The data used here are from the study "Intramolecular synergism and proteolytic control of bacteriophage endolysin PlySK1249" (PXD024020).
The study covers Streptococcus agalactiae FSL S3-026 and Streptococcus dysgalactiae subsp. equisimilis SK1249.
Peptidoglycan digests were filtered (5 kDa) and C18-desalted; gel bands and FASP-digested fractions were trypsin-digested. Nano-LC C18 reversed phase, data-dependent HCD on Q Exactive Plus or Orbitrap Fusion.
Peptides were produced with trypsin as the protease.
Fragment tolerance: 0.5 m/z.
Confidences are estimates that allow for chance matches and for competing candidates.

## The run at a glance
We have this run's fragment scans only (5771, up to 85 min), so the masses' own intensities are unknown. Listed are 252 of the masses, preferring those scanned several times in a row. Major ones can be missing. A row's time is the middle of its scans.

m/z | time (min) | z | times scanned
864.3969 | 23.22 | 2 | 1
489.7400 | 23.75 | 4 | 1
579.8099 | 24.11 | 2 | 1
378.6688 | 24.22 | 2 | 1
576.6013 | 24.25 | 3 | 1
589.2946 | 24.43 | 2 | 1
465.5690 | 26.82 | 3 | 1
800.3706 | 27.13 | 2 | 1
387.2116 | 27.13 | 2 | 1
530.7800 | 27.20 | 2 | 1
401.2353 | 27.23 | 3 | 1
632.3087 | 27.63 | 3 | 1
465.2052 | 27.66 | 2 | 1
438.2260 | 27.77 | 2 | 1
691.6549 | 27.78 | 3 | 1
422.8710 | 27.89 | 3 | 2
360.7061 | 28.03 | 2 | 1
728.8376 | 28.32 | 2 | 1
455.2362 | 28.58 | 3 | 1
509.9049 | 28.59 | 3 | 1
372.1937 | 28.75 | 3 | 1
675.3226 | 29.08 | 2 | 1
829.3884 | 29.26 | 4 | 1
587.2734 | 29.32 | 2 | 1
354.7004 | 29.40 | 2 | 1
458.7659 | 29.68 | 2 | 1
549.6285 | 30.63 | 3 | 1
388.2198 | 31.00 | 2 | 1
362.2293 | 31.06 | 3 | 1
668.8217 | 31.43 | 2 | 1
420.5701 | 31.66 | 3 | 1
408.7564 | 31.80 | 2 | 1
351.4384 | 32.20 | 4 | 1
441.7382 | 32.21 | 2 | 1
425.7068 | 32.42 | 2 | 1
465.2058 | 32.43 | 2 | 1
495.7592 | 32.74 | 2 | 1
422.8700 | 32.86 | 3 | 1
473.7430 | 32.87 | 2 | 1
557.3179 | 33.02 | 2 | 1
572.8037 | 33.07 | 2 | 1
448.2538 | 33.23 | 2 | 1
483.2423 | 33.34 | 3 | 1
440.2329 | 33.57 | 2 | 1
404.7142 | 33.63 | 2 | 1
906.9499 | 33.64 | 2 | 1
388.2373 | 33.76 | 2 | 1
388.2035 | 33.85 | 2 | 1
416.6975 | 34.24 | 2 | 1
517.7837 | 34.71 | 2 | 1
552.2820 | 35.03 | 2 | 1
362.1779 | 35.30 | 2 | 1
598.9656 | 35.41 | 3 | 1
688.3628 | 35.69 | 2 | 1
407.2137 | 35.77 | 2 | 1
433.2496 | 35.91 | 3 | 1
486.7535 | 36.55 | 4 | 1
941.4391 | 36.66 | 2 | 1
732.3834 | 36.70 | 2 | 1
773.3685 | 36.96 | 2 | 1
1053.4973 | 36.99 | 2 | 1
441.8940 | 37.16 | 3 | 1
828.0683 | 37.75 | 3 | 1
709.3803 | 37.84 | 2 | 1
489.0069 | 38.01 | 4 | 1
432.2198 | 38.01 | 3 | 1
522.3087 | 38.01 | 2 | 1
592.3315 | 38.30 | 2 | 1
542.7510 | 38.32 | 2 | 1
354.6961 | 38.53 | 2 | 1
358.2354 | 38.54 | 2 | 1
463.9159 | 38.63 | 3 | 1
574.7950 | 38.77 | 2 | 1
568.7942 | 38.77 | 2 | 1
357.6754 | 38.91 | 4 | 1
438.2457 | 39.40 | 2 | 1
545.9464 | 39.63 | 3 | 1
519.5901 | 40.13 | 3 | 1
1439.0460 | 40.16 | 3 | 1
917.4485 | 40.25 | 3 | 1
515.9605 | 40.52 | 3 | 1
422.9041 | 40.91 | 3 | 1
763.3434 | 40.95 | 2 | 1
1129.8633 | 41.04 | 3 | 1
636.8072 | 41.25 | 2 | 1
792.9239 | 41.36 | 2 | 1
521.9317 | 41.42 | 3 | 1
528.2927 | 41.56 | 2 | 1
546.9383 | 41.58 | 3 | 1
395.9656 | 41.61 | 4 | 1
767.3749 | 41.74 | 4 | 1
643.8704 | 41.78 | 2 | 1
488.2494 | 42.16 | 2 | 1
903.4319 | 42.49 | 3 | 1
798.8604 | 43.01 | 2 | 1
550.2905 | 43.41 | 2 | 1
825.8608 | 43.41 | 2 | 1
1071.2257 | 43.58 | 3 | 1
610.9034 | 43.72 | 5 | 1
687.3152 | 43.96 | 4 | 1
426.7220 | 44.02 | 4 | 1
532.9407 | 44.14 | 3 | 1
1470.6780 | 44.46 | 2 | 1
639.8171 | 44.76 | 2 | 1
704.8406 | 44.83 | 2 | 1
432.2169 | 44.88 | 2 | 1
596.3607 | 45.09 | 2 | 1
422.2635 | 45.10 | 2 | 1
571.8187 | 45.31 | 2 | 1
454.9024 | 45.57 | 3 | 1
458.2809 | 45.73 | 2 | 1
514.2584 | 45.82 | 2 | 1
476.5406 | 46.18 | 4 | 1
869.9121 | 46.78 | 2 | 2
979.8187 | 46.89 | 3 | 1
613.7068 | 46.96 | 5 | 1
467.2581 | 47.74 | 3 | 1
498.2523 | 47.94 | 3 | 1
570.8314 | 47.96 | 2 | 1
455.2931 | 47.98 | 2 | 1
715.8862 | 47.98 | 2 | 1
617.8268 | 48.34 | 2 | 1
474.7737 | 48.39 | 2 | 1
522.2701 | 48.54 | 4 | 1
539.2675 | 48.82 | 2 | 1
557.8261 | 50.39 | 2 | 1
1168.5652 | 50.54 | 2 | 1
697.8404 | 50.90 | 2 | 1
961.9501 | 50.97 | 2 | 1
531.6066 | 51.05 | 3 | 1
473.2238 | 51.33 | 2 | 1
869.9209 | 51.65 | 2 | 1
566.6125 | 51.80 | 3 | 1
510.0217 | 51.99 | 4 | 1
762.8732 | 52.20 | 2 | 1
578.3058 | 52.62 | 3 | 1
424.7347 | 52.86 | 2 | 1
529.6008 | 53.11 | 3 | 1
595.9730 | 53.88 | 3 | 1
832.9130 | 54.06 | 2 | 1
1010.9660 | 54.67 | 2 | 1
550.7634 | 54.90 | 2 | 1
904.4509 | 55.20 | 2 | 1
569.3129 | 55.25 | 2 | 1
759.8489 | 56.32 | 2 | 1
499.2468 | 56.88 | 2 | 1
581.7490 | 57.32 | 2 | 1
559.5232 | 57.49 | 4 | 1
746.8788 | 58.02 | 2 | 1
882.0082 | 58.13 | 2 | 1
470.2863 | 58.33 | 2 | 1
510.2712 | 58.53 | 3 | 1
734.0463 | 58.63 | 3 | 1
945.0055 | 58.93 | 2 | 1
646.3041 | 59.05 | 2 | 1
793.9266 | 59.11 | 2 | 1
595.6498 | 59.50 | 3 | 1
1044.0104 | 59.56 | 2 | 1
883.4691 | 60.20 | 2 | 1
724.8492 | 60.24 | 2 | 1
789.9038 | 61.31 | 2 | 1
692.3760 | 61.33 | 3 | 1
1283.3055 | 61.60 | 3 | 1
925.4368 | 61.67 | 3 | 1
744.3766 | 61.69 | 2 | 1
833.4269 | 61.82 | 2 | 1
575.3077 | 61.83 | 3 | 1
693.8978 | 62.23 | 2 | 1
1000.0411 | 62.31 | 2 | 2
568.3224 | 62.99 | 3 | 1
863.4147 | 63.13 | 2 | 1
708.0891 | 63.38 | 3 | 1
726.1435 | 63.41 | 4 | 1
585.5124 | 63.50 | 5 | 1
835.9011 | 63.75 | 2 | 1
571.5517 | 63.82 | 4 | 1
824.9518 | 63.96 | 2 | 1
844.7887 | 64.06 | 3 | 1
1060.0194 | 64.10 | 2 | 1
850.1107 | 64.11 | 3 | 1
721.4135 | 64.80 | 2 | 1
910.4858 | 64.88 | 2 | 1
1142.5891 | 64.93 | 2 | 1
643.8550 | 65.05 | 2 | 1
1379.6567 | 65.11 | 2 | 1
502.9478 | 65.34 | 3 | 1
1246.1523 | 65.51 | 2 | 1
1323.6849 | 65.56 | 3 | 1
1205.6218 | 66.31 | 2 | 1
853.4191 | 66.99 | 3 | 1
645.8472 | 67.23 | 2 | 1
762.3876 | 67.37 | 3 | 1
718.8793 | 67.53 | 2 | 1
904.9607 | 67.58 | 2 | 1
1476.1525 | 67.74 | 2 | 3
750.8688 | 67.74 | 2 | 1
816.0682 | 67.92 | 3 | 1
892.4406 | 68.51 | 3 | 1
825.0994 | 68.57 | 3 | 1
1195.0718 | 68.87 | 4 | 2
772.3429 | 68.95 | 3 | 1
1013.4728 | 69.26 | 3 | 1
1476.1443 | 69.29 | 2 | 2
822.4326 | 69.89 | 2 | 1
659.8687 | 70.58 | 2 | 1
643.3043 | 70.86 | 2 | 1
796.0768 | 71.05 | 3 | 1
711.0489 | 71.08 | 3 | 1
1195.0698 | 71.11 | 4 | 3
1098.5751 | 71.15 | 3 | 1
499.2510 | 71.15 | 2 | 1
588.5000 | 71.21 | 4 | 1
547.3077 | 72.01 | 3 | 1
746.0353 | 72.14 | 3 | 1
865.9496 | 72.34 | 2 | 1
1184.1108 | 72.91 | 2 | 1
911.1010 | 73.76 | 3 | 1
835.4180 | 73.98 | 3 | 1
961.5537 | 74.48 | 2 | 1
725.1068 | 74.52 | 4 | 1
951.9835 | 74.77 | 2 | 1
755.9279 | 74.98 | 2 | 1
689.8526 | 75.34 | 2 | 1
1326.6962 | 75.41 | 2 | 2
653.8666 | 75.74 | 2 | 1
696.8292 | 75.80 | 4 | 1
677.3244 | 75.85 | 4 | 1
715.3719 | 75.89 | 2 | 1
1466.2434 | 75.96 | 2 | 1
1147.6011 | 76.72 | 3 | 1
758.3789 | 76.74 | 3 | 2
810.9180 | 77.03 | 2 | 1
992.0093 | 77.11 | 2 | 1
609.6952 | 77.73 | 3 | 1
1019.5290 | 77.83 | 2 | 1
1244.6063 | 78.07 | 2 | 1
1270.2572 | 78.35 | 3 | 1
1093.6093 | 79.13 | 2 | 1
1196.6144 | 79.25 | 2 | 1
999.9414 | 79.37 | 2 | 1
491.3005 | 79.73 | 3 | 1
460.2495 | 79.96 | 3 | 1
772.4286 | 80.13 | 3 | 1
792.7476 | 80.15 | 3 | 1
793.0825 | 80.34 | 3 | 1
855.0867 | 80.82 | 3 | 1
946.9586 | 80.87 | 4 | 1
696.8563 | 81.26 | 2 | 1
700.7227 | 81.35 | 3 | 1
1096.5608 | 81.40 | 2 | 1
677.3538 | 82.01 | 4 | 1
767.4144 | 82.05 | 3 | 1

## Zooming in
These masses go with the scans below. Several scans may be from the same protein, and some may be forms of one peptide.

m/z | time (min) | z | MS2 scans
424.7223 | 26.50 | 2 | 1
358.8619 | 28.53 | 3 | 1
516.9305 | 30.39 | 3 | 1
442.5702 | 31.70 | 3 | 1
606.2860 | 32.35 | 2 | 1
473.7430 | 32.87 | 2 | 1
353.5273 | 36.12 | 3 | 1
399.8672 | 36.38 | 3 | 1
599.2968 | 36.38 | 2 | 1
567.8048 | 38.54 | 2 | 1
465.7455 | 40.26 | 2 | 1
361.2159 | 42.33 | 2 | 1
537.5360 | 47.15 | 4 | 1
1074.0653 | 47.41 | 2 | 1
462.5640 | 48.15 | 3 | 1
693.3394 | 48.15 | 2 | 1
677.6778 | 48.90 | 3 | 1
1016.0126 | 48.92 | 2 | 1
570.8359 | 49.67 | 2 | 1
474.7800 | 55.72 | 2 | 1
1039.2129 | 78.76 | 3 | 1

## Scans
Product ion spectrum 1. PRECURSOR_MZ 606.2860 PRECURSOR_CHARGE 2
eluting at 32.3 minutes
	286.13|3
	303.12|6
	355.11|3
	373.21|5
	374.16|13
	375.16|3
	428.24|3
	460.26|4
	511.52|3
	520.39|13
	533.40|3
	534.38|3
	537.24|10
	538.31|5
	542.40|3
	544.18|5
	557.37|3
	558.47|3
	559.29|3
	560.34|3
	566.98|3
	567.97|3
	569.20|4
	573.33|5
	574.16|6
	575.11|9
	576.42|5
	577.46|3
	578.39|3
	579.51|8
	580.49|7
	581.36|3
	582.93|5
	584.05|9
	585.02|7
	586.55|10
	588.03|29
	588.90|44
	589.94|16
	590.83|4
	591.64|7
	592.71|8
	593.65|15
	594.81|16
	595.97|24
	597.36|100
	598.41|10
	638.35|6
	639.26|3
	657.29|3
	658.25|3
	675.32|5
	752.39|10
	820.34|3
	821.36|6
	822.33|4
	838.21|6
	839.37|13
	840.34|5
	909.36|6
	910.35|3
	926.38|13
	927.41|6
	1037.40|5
Interpretation: GDLSSNTYAQR
Estimated confidence: firm, 99%
From: TetR family transcriptional regulator (AX245_08495, A0A076Z7N1)
Identified fragments: precursor-H2O^2+ = 597.36, y3 = 374.16, y8 = 926.38, y7 = 839.37, y9^2+ = 520.39, y6 = 752.39, y4 = 537.24, y5 = 638.35, b6 = 574.16, y8 13C = 927.41, y2 = 303.12, y7 13C = 840.34, b10 = 1037.40, b7 = 675.32, b4 = 373.21, b5 = 460.26, y3 13C = 375.16, y5 13C = 639.26, b7-NH3 = 658.25, b8-H2O = 820.34, b7-H2O = 657.29, b4-H2O = 355.11

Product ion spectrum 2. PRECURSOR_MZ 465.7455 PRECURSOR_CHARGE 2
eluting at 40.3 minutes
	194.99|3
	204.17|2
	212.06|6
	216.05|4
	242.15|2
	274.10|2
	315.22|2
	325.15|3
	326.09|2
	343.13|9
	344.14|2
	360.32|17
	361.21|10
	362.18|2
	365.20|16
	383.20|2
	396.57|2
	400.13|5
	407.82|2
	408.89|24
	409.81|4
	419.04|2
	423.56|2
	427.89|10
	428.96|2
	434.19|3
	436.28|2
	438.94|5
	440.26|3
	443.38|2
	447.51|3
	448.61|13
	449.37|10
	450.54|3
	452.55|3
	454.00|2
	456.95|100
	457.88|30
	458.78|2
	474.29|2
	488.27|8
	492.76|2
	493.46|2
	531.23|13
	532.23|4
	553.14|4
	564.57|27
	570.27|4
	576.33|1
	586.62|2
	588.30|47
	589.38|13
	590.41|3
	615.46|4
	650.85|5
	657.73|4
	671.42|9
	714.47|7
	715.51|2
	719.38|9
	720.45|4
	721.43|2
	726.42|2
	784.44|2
Interpretation: NPMGGISVR
Estimated confidence: firm, 99%
From: DUF1310 domain-containing protein (AX245_09975, A0A0E1EJD8)
Identified fragments: precursor-H2O^2+ = 456.95, y6 = 588.30, y8^2+ = 408.89, y7^2+ = 360.32, y5 = 531.23, y6 13C = 589.38, y3 = 361.21, y7 = 719.38, b3 = 343.13, b2 = 212.06, b4 = 400.13, b6-NH3 = 553.14, y5 13C = 532.23, y7 13C = 720.45, b2-NH3 = 194.99, b3-H2O = 325.15, y4 = 474.29, b4-NH3 = 383.20, a3 = 315.22, y3 13C = 362.18

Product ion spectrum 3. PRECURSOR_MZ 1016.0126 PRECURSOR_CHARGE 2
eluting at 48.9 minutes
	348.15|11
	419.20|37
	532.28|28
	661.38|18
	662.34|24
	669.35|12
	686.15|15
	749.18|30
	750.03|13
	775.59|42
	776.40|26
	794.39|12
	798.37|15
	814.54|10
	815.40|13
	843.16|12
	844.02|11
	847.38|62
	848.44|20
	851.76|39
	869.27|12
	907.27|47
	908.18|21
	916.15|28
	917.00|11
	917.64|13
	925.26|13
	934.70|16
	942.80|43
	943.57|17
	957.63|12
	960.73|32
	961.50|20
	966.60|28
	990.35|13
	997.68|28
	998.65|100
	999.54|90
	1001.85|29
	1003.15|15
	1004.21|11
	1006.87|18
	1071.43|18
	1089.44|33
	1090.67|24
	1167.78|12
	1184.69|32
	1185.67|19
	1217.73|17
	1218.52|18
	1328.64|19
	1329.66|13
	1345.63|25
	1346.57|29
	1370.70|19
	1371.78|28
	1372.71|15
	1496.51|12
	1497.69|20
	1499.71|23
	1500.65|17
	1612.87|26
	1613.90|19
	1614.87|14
Interpretation: VTENNKQQELWEIANSK
Estimated confidence: firm, 99%
From: DUF1310 domain-containing protein (AX245_09975, A0A0E1EJD8)
Identified fragments: y7 = 847.38, y14^2+ = 851.76, y4 = 419.20, y9 = 1089.44, y8 = 960.73, b10 = 1184.69, y5 = 532.28, y16^2+ = 966.60, y15^2+ = 916.15, b13 = 1612.87, y11 = 1345.63, b12 = 1499.71, y7 13C = 848.44, y11-NH3 = 1328.64, b11 = 1370.70, b13 13C = 1613.90, b10 13C = 1185.67, y6 = 661.38, precursor-H2O^2+ = 1006.87, b9 = 1071.43, y10 = 1217.73, b12 13C = 1500.65, b6 or b11^2+ = 686.15, y11-NH3 13C = 1329.66, y13^2+ = 794.39, b6-NH3 = 669.35, y3 = 348.15, b7 = 814.54

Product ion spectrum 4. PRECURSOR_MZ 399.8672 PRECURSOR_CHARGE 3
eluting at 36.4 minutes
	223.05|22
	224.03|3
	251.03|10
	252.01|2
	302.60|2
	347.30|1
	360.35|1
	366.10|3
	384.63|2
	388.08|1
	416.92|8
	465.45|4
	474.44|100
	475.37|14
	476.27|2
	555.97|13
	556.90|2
Interpretation: SYDIDKESIK
Estimated confidence: good, 90%
From: DUF1310 domain-containing protein (AX245_09975, A0A0E1EJD8)
Identified fragments: y8^2+ = 474.44, a2 = 223.05, y9^2+ = 555.97, b2 = 251.03, y7^2+ = 416.92, y8-H2O^2+ = 465.45, b3 = 366.10

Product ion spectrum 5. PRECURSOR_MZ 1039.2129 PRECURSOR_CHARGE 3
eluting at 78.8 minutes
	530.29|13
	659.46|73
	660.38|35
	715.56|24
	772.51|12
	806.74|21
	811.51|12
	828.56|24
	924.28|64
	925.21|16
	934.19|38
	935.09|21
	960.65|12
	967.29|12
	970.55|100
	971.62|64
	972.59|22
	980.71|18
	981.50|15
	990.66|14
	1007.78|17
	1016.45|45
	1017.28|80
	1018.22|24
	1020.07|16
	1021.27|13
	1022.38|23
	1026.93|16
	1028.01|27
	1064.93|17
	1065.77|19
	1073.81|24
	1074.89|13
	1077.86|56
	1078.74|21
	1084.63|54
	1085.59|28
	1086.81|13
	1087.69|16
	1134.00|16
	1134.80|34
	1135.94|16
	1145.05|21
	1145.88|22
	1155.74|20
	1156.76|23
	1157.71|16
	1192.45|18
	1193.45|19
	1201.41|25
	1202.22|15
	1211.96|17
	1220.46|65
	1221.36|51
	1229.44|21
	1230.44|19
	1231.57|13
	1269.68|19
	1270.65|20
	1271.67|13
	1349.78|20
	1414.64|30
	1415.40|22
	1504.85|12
Interpretation: LLNQFVIDNVNSFTQLNANPTIEQLNR
Estimated confidence: firm, 99%
From: SLH, S-layer homology domain W (NCTC8181_01829, A0A0H1UTQ9)
Identified fragments: y8 = 970.55, y5 = 659.46, b22-H2O^2+ = 1220.46, b16^2+ = 924.28, y8 13C = 971.62, y9 = 1084.63, b18^2+ = 1016.45, y5 13C = 660.38, b25^2+ = 1414.64, y9 13C = 1085.59, y21^2+ = 1201.41, b7 = 828.56, b19^2+ = 1073.81, b6 = 715.56, b10 = 1156.76, b22^2+ = 1229.44, y14^2+ = 806.74, y10 = 1155.74, b11 = 1270.65, y11 = 1269.68, y17^2+ = 980.71, b18-H2O^2+ = 1007.78, b10 13C = 1157.71, y4 = 530.29, b11 13C = 1271.67, b7-NH3 = 811.51, y6 = 772.51, b13 = 1504.85

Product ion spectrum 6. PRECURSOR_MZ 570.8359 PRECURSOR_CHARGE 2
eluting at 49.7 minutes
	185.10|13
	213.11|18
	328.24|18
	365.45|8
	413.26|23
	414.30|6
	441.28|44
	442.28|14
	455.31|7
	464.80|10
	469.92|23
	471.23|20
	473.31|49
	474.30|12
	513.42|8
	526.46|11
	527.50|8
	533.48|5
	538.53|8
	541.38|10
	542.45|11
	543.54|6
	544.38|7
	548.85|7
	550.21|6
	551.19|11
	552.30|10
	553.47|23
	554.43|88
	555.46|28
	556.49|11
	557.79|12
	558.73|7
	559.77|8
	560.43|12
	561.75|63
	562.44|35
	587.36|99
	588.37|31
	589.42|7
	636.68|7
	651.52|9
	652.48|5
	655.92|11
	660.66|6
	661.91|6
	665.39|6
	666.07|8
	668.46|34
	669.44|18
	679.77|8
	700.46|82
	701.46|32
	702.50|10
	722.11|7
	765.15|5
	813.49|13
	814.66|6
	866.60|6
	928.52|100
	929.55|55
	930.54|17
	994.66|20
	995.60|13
Interpretation: LVDIINPTQK
Estimated confidence: firm, 99%
From: Small ribosomal subunit protein uS10 (rpsJ, P66344)
Identified fragments: y8 = 928.52, y5 = 587.36, b5 = 554.43, y6 = 700.46, precursor-H2O^2+ = 561.75, y8 13C = 929.55, y4 = 473.31, b4 = 441.28, b6 = 668.46, y6 13C = 701.46, y5 13C = 588.37, b5 13C = 555.46, a4 = 413.26, b9 = 994.66, b2 = 213.11, b3 = 328.24, b6 13C = 669.44, b4 13C = 442.28, y7 = 813.49, a2 = 185.10, b9 13C = 995.60, y4 13C = 474.30, y8^2+ = 464.80, y4-H2O = 455.31, y7 13C = 814.66, b8 = 866.60

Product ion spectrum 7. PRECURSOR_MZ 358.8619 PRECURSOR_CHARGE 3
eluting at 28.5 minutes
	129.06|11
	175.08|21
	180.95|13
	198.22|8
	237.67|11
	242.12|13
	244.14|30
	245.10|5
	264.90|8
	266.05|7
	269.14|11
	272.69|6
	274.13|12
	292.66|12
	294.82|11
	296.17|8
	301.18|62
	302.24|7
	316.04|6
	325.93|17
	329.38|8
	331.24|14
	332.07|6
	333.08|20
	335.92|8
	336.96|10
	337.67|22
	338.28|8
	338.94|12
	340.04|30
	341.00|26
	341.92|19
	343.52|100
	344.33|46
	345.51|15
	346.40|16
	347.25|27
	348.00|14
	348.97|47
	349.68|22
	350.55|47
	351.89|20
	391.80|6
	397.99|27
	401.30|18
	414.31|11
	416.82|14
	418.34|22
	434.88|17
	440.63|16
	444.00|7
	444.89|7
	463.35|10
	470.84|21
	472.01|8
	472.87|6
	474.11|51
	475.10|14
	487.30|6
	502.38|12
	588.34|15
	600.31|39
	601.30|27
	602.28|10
Relative to scan 2, the neutral mass is about 144.09 Da heavier. Shared peaks include that scan's y4 and y6. Shifted by that mass: that scan's b3 to 487.30 (b4 here).
Interpretation: KNPM[+15.9949]GGISVR
Estimated confidence: firm, 99%
From: DUF1310 domain-containing protein (AX245_09975, A0A0E1EJD8)
Identified fragments: b6^2+ = 301.18, y4 = 474.11, b3 = 340.04, b4^2+ = 244.14, y1 = 175.08, b8^2+ = 401.30, y6 = 588.34, y4 13C = 475.10, y8^2+ = 416.82, y2 = 274.13, y6^2+ = 294.82, b5^2+ = 272.69, b4 = 487.30

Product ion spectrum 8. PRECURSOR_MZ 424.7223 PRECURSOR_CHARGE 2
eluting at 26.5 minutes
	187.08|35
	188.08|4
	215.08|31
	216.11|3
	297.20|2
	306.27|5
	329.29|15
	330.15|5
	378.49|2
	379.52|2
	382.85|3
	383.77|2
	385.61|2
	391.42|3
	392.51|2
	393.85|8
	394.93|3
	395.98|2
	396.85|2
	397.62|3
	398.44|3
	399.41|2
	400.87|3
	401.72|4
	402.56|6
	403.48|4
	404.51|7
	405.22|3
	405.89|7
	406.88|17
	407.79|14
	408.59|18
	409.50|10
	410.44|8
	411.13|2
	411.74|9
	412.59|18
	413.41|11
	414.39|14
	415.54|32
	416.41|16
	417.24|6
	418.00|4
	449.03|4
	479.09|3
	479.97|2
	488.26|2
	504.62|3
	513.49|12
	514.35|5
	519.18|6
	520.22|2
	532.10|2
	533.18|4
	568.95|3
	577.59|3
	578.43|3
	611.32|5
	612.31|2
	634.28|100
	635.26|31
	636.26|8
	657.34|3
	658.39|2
Interpretation: no reliable match

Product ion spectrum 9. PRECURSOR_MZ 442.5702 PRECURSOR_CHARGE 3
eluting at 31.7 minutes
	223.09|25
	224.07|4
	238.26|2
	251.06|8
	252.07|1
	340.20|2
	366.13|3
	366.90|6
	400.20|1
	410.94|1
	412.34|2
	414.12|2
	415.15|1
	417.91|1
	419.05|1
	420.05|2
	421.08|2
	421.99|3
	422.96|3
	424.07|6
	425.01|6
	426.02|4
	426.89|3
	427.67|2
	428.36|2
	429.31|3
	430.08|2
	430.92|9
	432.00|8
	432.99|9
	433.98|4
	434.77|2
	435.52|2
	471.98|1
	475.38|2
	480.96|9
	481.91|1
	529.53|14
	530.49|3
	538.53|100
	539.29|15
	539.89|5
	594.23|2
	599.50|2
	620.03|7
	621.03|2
Compared with scan 4, the neutral mass is about 128.11 Da heavier. The peaks in common include that scan's b2 and b3. Shifted by that mass, divided by the ion's charge: that scan's y7^2+ to 480.96 (y8^2+ here), y8^2+ to 538.53 (y9^2+ here), y9^2+ to 620.03 (y10^2+ here).
Interpretation: SYDIDKESIKK
Estimated confidence: firm, 99%
From: DUF1310 domain-containing protein (AX245_09975, A0A0E1EJD8)
Identified fragments: y9^2+ = 538.53, a2 = 223.09, y9-H2O^2+ = 529.53, y8^2+ = 480.96, b2 = 251.06, y10^2+ = 620.03, y6^2+ = 366.90, b3 = 366.13

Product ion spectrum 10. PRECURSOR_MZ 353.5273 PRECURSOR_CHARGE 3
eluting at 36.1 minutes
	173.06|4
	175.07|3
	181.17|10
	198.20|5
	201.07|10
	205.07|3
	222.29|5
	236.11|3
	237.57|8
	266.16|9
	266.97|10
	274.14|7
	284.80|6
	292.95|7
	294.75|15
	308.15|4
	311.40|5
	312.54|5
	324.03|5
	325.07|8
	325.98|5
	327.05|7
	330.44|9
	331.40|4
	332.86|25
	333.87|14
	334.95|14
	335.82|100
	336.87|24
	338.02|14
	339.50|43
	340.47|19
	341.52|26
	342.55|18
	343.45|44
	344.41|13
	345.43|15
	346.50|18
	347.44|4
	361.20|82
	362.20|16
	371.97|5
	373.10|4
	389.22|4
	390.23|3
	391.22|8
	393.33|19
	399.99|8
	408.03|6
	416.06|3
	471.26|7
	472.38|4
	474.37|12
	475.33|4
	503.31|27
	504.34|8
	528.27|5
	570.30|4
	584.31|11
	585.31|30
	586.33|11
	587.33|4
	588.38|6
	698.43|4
Against scan 7, this peptide measures about 16.00 Da lighter. The peaks in common include that scan's y1, y2, y4, y6 and y6^2+. Shifted by that mass, divided by the ion's charge: that scan's b4 to 471.26, b8^2+ to 393.33.
Interpretation: KNPMGGISVR
Estimated confidence: good, 90%
From: DUF1310 domain-containing protein (AX245_09975, A0A0E1EJD8)
Identified fragments: y3 = 361.20, b6 = 585.31, b8^2+ = 393.33, y3 13C = 362.20, y6^2+ = 294.75, y4 = 474.37, b6 13C = 586.33, y3^2+ = 181.17, y5^2+ = 266.16, y2 = 274.14, b4 = 471.26, y6 = 588.38, b5 = 528.27, b7 = 698.43, y4 13C = 475.33, y1 = 175.07

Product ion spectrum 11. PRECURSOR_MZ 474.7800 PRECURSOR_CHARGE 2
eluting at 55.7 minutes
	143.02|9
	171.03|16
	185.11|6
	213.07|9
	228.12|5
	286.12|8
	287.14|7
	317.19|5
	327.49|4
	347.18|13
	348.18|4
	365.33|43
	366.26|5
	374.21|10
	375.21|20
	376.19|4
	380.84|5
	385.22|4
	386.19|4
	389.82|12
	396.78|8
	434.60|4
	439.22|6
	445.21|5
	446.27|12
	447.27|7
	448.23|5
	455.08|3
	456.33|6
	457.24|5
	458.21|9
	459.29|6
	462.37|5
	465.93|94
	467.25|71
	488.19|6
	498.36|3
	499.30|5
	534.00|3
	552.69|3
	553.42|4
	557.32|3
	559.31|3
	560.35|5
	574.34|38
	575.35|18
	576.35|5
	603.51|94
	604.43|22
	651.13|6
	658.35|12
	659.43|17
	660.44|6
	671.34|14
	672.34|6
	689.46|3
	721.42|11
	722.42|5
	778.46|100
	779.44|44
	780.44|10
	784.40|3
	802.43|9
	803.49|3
Interpretation: GLGFTVGGLK
Estimated confidence: firm, 99%
From: DUF1310 domain-containing protein (AX245_09975, A0A0E1EJD8)
Identified fragments: y8 = 778.46, precursor-H2O^2+ = 465.93, y8 13C = 779.44, y6 = 574.34, b4 = 375.21, b6 = 575.35, b2 = 171.03, b8-H2O = 671.34, a4 = 347.18, y9^2+ = 446.27, y8^2+ = 389.82, y7 = 721.42, y4 = 374.21, a2 = 143.02, b5-H2O = 458.21, b9 = 802.43, y5-NH3 = 456.33, b8-H2O 13C = 672.34, b3 = 228.12, y3 = 317.19, y7 13C = 722.42, b6 13C = 576.35, b4 13C = 376.19, b9 13C = 803.49, b9-H2O = 784.40, b8 = 689.46

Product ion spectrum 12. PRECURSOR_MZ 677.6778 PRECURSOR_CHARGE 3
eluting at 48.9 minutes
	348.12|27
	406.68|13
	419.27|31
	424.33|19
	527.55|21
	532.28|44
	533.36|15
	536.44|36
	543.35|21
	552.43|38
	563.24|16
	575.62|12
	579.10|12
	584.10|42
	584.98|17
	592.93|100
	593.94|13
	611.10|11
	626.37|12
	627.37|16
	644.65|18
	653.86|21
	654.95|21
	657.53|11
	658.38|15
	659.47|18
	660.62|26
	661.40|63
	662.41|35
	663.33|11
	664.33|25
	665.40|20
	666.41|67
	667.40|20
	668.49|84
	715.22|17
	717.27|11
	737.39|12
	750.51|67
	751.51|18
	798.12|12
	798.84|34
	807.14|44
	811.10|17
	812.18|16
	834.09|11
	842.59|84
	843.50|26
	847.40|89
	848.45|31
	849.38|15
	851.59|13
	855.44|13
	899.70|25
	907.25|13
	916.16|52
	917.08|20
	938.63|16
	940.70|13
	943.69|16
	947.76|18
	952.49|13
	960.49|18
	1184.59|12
Same neutral mass as scan 3, in a different charge state and at about the same time. Shared peaks include that scan's y3, y4, y5, y6, y7, y8, y14^2+ and y15^2+.
Interpretation: VTENNKQQELWEIANSK
Estimated confidence: firm, 99%
From: DUF1310 domain-containing protein (AX245_09975, A0A0E1EJD8)
Identified fragments: b10^2+ = 592.93, y7 = 847.40, b14^2+ = 842.59, b12^2+ = 750.51, y6 = 661.40, y15^2+ = 916.16, b13^2+ = 807.14, y5 = 532.28, b9^2+ = 536.44, y6 13C = 662.41, y7 13C = 848.45, y4 = 419.27, y3 = 348.12, b15^2+ = 899.70, y7^2+ = 424.33, y8 = 960.49, a6 = 658.38, y5 13C = 533.36, y14^2+ = 851.59, b10 = 1184.59, y12^2+ = 737.39

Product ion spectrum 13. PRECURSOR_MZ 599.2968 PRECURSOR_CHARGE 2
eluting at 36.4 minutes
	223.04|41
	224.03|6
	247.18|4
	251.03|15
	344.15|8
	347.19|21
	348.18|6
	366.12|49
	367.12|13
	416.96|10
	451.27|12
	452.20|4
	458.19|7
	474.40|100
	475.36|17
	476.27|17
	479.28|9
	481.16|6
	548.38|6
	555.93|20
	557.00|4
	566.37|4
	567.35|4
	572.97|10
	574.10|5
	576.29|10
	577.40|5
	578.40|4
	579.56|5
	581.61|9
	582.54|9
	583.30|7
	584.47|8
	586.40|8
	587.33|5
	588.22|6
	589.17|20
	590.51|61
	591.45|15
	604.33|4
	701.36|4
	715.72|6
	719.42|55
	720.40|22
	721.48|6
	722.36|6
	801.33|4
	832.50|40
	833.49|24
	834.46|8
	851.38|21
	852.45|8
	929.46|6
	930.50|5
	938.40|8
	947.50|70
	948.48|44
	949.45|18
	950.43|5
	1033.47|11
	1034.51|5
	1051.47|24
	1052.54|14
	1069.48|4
Same neutral mass as scan 4, at another charge and at about the same time. The peaks in common include scan 4's b2, b3, y7^2+, y8^2+ and y9^2+.
Interpretation: SYDIDKESIK
Estimated confidence: good, 90%
From: DUF1310 domain-containing protein (AX245_09975, A0A0E1EJD8)
Identified fragments: y8^2+ = 474.40, y8 = 947.50, precursor-H2O^2+ = 590.51, y6 = 719.42, b3 = 366.12, y8 13C = 948.48, a2 = 223.04, y7 = 832.50, b9 = 1051.47, y7 13C = 833.49, y6 13C = 720.40, b7 = 851.38, y3 = 347.19, y9^2+ = 555.93, y4 = 476.27, b2 = 251.03, b9 13C = 1052.54, b3 13C = 367.12, a4 = 451.27, b9-H2O = 1033.47, y7^2+ = 416.96, b5-H2O = 576.29, b4 = 479.28, b7 13C = 852.45, y5-H2O = 586.40, b8 = 938.40, y4-H2O = 458.19, b6 = 722.36, y8-H2O = 929.46, b5-H2O 13C = 577.40, y6-H2O = 701.36, y5 = 604.33

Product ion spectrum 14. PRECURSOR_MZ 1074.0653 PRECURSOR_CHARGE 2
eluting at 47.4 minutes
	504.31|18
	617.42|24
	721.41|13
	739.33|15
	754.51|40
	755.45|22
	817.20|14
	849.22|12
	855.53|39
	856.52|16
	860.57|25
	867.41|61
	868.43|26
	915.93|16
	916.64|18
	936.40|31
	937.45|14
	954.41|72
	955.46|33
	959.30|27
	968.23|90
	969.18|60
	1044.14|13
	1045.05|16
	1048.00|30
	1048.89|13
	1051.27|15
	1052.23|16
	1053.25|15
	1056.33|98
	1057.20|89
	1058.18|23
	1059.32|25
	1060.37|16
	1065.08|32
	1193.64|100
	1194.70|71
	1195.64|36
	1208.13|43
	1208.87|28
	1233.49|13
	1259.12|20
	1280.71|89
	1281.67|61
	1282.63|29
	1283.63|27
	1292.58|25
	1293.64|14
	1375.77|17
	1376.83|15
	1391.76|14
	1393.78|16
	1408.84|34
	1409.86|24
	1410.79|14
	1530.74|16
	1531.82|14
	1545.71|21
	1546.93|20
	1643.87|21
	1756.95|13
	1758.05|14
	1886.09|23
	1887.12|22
Interpretation: LVSQSSHQSPQLTHLLESR
Estimated confidence: firm, 99%
From: DUF1310 domain-containing protein (AX245_09975, A0A0E1EJD8)
Identified fragments: y10 = 1193.64, y17^2+ = 968.23, y11 = 1280.71, b9 = 954.41, y10 13C = 1194.70, b8 = 867.41, y11 13C = 1281.67, y6 = 754.51, y7 = 855.53, y12 = 1408.84, b9 13C = 955.46, precursor-H2O^2+ = 1065.08, b9-H2O = 936.40, b8 13C = 868.43, y15^2+ = 860.57, b12 = 1292.58, y5 = 617.42, y12 13C = 1409.86, b17 = 1886.09, y6 13C = 755.45, b17 13C = 1887.12, b15 = 1643.87, y13 = 1545.71, y4 = 504.31, b13-H2O = 1375.77, b13 = 1393.78, y7 13C = 856.52, b14 = 1530.74, b7 = 739.33, b13-H2O 13C = 1376.83, y12-NH3 = 1391.76, y14^2+ = 817.20, b14 13C = 1531.82, b16 13C = 1758.05, b12 13C = 1293.64, b7-H2O = 721.41, b16 = 1756.95

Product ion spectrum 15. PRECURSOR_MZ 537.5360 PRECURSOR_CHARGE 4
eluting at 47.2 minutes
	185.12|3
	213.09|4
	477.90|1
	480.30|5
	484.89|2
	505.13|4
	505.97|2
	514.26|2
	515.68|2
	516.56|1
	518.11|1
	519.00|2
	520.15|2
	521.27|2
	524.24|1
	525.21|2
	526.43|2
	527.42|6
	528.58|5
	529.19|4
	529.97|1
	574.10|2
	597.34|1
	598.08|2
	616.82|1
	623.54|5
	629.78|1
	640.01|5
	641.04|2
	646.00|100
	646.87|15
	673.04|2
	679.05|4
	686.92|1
Interpretation: LVSQSSHQSPQLTHLLESR
Estimated confidence: firm, 99%
From: DUF1310 domain-containing protein (AX245_09975, A0A0E1EJD8)
Identified fragments: y17^3+ = 646.00, b2 = 213.09, a2 = 185.12, b10^2+ = 526.43

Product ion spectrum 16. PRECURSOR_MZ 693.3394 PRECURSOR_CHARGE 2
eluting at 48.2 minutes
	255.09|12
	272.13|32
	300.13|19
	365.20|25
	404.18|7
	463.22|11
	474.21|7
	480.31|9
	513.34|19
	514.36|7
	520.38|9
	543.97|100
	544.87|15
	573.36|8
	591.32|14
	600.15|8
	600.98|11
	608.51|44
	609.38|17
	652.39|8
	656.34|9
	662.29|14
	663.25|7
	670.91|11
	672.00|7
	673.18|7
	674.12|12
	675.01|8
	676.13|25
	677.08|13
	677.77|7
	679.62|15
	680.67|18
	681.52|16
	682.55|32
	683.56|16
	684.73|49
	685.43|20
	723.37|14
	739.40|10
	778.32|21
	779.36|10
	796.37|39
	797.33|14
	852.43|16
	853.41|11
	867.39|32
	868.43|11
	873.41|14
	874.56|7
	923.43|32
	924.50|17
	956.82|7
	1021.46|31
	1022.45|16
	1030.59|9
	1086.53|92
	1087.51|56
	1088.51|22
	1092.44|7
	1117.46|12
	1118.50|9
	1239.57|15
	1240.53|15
Interpretation: WIYAEDKDAFK
Estimated confidence: firm, 99%
From: DUF1310 domain-containing protein (AX245_09975, A0A0E1EJD8)
Identified fragments: y9^2+ = 543.97, y9 = 1086.53, y9 13C = 1087.51, precursor-H2O^2+ = 684.73, y5 = 608.51, a2 = 272.13, y8 = 923.43, b8 = 1021.46, y3 = 365.20, b6 = 778.32, b2 = 300.13, y8 13C = 924.50, y5 13C = 609.38, y7 = 852.43, b8 13C = 1022.45, b10 = 1239.57, y5-NH3 or y10-H2O^2+ = 591.32, y6 = 723.37, b3 = 463.22, y7 13C = 853.41, b6 13C = 779.36, y4 = 480.31, y10^2+ = 600.15, b9 = 1092.44

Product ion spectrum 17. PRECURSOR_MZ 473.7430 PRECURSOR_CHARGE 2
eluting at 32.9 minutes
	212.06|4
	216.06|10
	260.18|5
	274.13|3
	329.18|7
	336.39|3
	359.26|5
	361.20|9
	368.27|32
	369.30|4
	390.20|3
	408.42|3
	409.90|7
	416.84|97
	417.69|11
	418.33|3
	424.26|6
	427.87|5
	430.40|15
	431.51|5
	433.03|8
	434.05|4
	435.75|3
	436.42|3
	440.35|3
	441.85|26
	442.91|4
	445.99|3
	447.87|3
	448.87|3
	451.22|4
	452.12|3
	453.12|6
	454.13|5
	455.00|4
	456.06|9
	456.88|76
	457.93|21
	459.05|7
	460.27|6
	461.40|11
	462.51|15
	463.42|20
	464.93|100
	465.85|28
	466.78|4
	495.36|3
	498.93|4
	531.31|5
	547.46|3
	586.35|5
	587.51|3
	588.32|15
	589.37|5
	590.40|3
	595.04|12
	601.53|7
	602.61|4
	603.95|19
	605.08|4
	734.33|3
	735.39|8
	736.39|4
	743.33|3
Compared with scan 2, this peptide measures about 16.00 Da heavier. Shared peaks include scan 2's b2, y3, y5 and y6. Moved by the same mass, divided by the ion's charge: scan 2's y7 to 735.39, y7^2+ to 368.27, y8^2+ to 416.84.
Interpretation: NPM[+15.9949]GGISVR
Estimated confidence: firm, 98%
From: DUF1310 domain-containing protein (AX245_09975, A0A0E1EJD8)
Identified fragments: precursor-H2O^2+ = 464.93, y8^2+ = 416.84, y7^2+ = 368.27, y6 = 588.32, b5-NH3 = 456.06, y3 = 361.20, y7 = 735.39, b6 = 586.35, y6 13C = 589.37, y5 = 531.31, b2 = 212.06, y7 13C = 736.39, y2 = 274.13, b6 13C = 587.51

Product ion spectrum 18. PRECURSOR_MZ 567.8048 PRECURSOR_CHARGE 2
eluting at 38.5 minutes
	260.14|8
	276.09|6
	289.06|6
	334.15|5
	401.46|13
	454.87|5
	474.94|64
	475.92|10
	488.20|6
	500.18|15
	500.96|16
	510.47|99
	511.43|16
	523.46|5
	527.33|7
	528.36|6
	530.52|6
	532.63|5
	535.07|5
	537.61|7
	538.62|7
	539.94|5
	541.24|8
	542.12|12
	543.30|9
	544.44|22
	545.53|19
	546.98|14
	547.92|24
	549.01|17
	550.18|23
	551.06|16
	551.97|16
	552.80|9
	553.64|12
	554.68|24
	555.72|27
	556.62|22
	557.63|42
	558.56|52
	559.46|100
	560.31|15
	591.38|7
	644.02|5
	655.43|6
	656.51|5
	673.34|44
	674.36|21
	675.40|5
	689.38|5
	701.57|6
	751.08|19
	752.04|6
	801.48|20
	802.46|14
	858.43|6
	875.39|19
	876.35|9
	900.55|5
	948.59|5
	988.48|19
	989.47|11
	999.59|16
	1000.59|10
Interpretation: DAFKENAVIK
Estimated confidence: good, 90%
From: DUF1310 domain-containing protein (AX245_09975, A0A0E1EJD8)
Identified fragments: y9^2+ = 510.47, y8^2+ = 474.94, precursor-H2O^2+ = 558.56, y6 = 673.34, y5 = 544.44, y6 13C = 674.36, y7 = 801.48, b8 = 875.39, b9 = 988.48, y7^2+ = 401.46, b9 13C = 989.47, b8 13C = 876.35, y2 = 260.14, y5-NH3 = 527.33, b5 = 591.38, y6-H2O = 655.43, b8-NH3 = 858.43, y8 = 948.59, b3 = 334.15

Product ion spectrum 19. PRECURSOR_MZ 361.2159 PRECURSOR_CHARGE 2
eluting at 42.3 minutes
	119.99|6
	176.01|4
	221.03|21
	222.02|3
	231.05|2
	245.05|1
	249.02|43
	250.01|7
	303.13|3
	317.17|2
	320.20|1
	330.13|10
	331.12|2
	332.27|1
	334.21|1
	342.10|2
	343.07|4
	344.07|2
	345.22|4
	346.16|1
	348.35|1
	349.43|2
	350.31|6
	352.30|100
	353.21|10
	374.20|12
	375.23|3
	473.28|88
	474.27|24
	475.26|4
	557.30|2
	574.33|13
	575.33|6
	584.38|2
Compared with scan 11, the neutral mass is about 227.13 Da lighter. Shared peaks include that scan's y3, y4 and y6. Shifted by that mass: scan 11's b9 to 575.33 (b6 here).
Interpretation: FTVGGLK
Estimated confidence: firm, 99%
From: DUF1310 domain-containing protein (AX245_09975, A0A0E1EJD8)
Identified fragments: precursor-H2O^2+ = 352.30, y5 = 473.28, b2 = 249.02, y5 13C = 474.27, a2 = 221.03, y6 = 574.33, y4 = 374.20, b3-H2O = 330.13, b6 = 575.33, y4 13C = 375.23, y3 = 317.17

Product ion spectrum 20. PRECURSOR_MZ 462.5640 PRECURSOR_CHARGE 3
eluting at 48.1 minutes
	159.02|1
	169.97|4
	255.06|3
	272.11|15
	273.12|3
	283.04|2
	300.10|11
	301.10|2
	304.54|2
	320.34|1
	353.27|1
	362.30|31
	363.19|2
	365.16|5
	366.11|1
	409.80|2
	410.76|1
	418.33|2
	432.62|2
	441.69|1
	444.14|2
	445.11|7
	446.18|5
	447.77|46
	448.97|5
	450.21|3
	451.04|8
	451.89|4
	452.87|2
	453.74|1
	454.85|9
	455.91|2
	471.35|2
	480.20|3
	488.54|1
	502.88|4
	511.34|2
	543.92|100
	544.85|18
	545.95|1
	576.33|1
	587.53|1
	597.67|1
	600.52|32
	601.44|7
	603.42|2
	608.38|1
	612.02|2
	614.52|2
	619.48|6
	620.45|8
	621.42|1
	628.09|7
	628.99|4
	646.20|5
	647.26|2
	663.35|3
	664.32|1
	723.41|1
The same neutral mass as scan 16, in a different charge state and at about the same time. Shared peaks include scan 16's b2, y3, y4, y9^2+ and y10^2+.
Interpretation: WIYAEDKDAFK
Estimated confidence: firm, 99%
From: DUF1310 domain-containing protein (AX245_09975, A0A0E1EJD8)
Identified fragments: y9^2+ = 543.92, y10^2+ = 600.52, y6^2+ = 362.30, a2 = 272.11, b2 = 300.10, b10^2+ = 620.45, y3 = 365.16, y4 = 480.20, b5 = 663.35, b5 13C = 664.32, y3 13C = 366.11

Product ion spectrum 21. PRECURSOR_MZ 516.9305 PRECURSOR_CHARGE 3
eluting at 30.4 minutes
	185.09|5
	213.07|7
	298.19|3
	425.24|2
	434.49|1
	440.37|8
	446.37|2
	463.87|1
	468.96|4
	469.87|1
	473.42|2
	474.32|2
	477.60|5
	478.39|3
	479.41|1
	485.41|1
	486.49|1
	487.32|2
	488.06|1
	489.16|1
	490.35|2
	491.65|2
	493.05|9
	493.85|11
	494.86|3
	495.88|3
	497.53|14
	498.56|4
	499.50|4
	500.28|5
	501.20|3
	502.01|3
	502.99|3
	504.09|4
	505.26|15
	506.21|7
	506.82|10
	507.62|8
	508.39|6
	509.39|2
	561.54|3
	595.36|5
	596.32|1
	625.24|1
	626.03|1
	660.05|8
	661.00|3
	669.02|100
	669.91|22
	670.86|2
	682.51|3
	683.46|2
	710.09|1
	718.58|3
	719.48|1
Against scan 14, this peptide measures about 598.35 Da lighter. Shifted by that mass, divided by the ion's charge: scan 14's y10 to 595.36 (y5 here), y11 to 682.51 (y6 here), y15^2+ to 561.54 (y10^2+ here), y17^2+ to 669.02 (y12^2+ here).
Interpretation: LVSQSSHQSPQLTH
Estimated confidence: firm, 99%
From: DUF1310 domain-containing protein (AX245_09975, A0A0E1EJD8)
Identified fragments: y12^2+ = 669.02, y12-H2O^2+ = 660.05, b2 = 213.07, y5 = 595.36, y13^2+ = 718.58, y10^2+ = 561.54, y6 = 682.51, y8^2+ = 474.32, y5 13C = 596.32

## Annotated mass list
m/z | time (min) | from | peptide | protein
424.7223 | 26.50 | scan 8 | unassigned | -
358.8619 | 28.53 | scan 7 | KNPM[+15.9949]GGISVR | DUF1310 domain-containing protein (A0A0E1EJD8)
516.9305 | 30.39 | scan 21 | LVSQSSHQSPQLTH | DUF1310 domain-containing protein (A0A0E1EJD8)
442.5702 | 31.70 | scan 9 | SYDIDKESIKK | DUF1310 domain-containing protein (A0A0E1EJD8)
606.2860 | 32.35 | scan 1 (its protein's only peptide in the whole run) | GDLSSNTYAQR | TetR family transcriptional regulator (A0A076Z7N1) (rests on one peptide)
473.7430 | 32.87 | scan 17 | NPM[+15.9949]GGISVR | DUF1310 domain-containing protein (A0A0E1EJD8)
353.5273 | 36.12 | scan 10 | KNPMGGISVR | DUF1310 domain-containing protein (A0A0E1EJD8)
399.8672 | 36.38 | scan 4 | SYDIDKESIK | DUF1310 domain-containing protein (A0A0E1EJD8)
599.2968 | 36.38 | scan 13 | SYDIDKESIK | DUF1310 domain-containing protein (A0A0E1EJD8)
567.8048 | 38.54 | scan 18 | DAFKENAVIK | DUF1310 domain-containing protein (A0A0E1EJD8)
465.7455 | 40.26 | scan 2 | NPMGGISVR | DUF1310 domain-containing protein (A0A0E1EJD8)
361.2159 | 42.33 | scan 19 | FTVGGLK | DUF1310 domain-containing protein (A0A0E1EJD8)
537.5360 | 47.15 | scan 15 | LVSQSSHQSPQLTHLLESR | DUF1310 domain-containing protein (A0A0E1EJD8)
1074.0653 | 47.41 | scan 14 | LVSQSSHQSPQLTHLLESR | DUF1310 domain-containing protein (A0A0E1EJD8)
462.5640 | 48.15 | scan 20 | WIYAEDKDAFK | DUF1310 domain-containing protein (A0A0E1EJD8)
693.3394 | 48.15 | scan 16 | WIYAEDKDAFK | DUF1310 domain-containing protein (A0A0E1EJD8)
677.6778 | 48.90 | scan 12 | VTENNKQQELWEIANSK | DUF1310 domain-containing protein (A0A0E1EJD8)
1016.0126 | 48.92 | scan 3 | VTENNKQQELWEIANSK | DUF1310 domain-containing protein (A0A0E1EJD8)
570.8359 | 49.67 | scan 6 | LVDIINPTQK | rpsJ
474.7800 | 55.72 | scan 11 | GLGFTVGGLK | DUF1310 domain-containing protein (A0A0E1EJD8)
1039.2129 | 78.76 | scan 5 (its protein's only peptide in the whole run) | LLNQFVIDNVNSFTQLNANPTIEQLNR | SLH, S-layer homology domain W (A0A0H1UTQ9) (rests on one peptide)

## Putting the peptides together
- Scans 2, 3, 4, 7, 9, 10, 11, 12, 13, 14, 15, 16, 17, 18, 19, 20 and 21: 11 peptides of DUF1310 domain-containing protein (AX245_09975, A0A0E1EJD8). These scans cover residues 16-42, 51-87 and 110-128 of its 130 residues.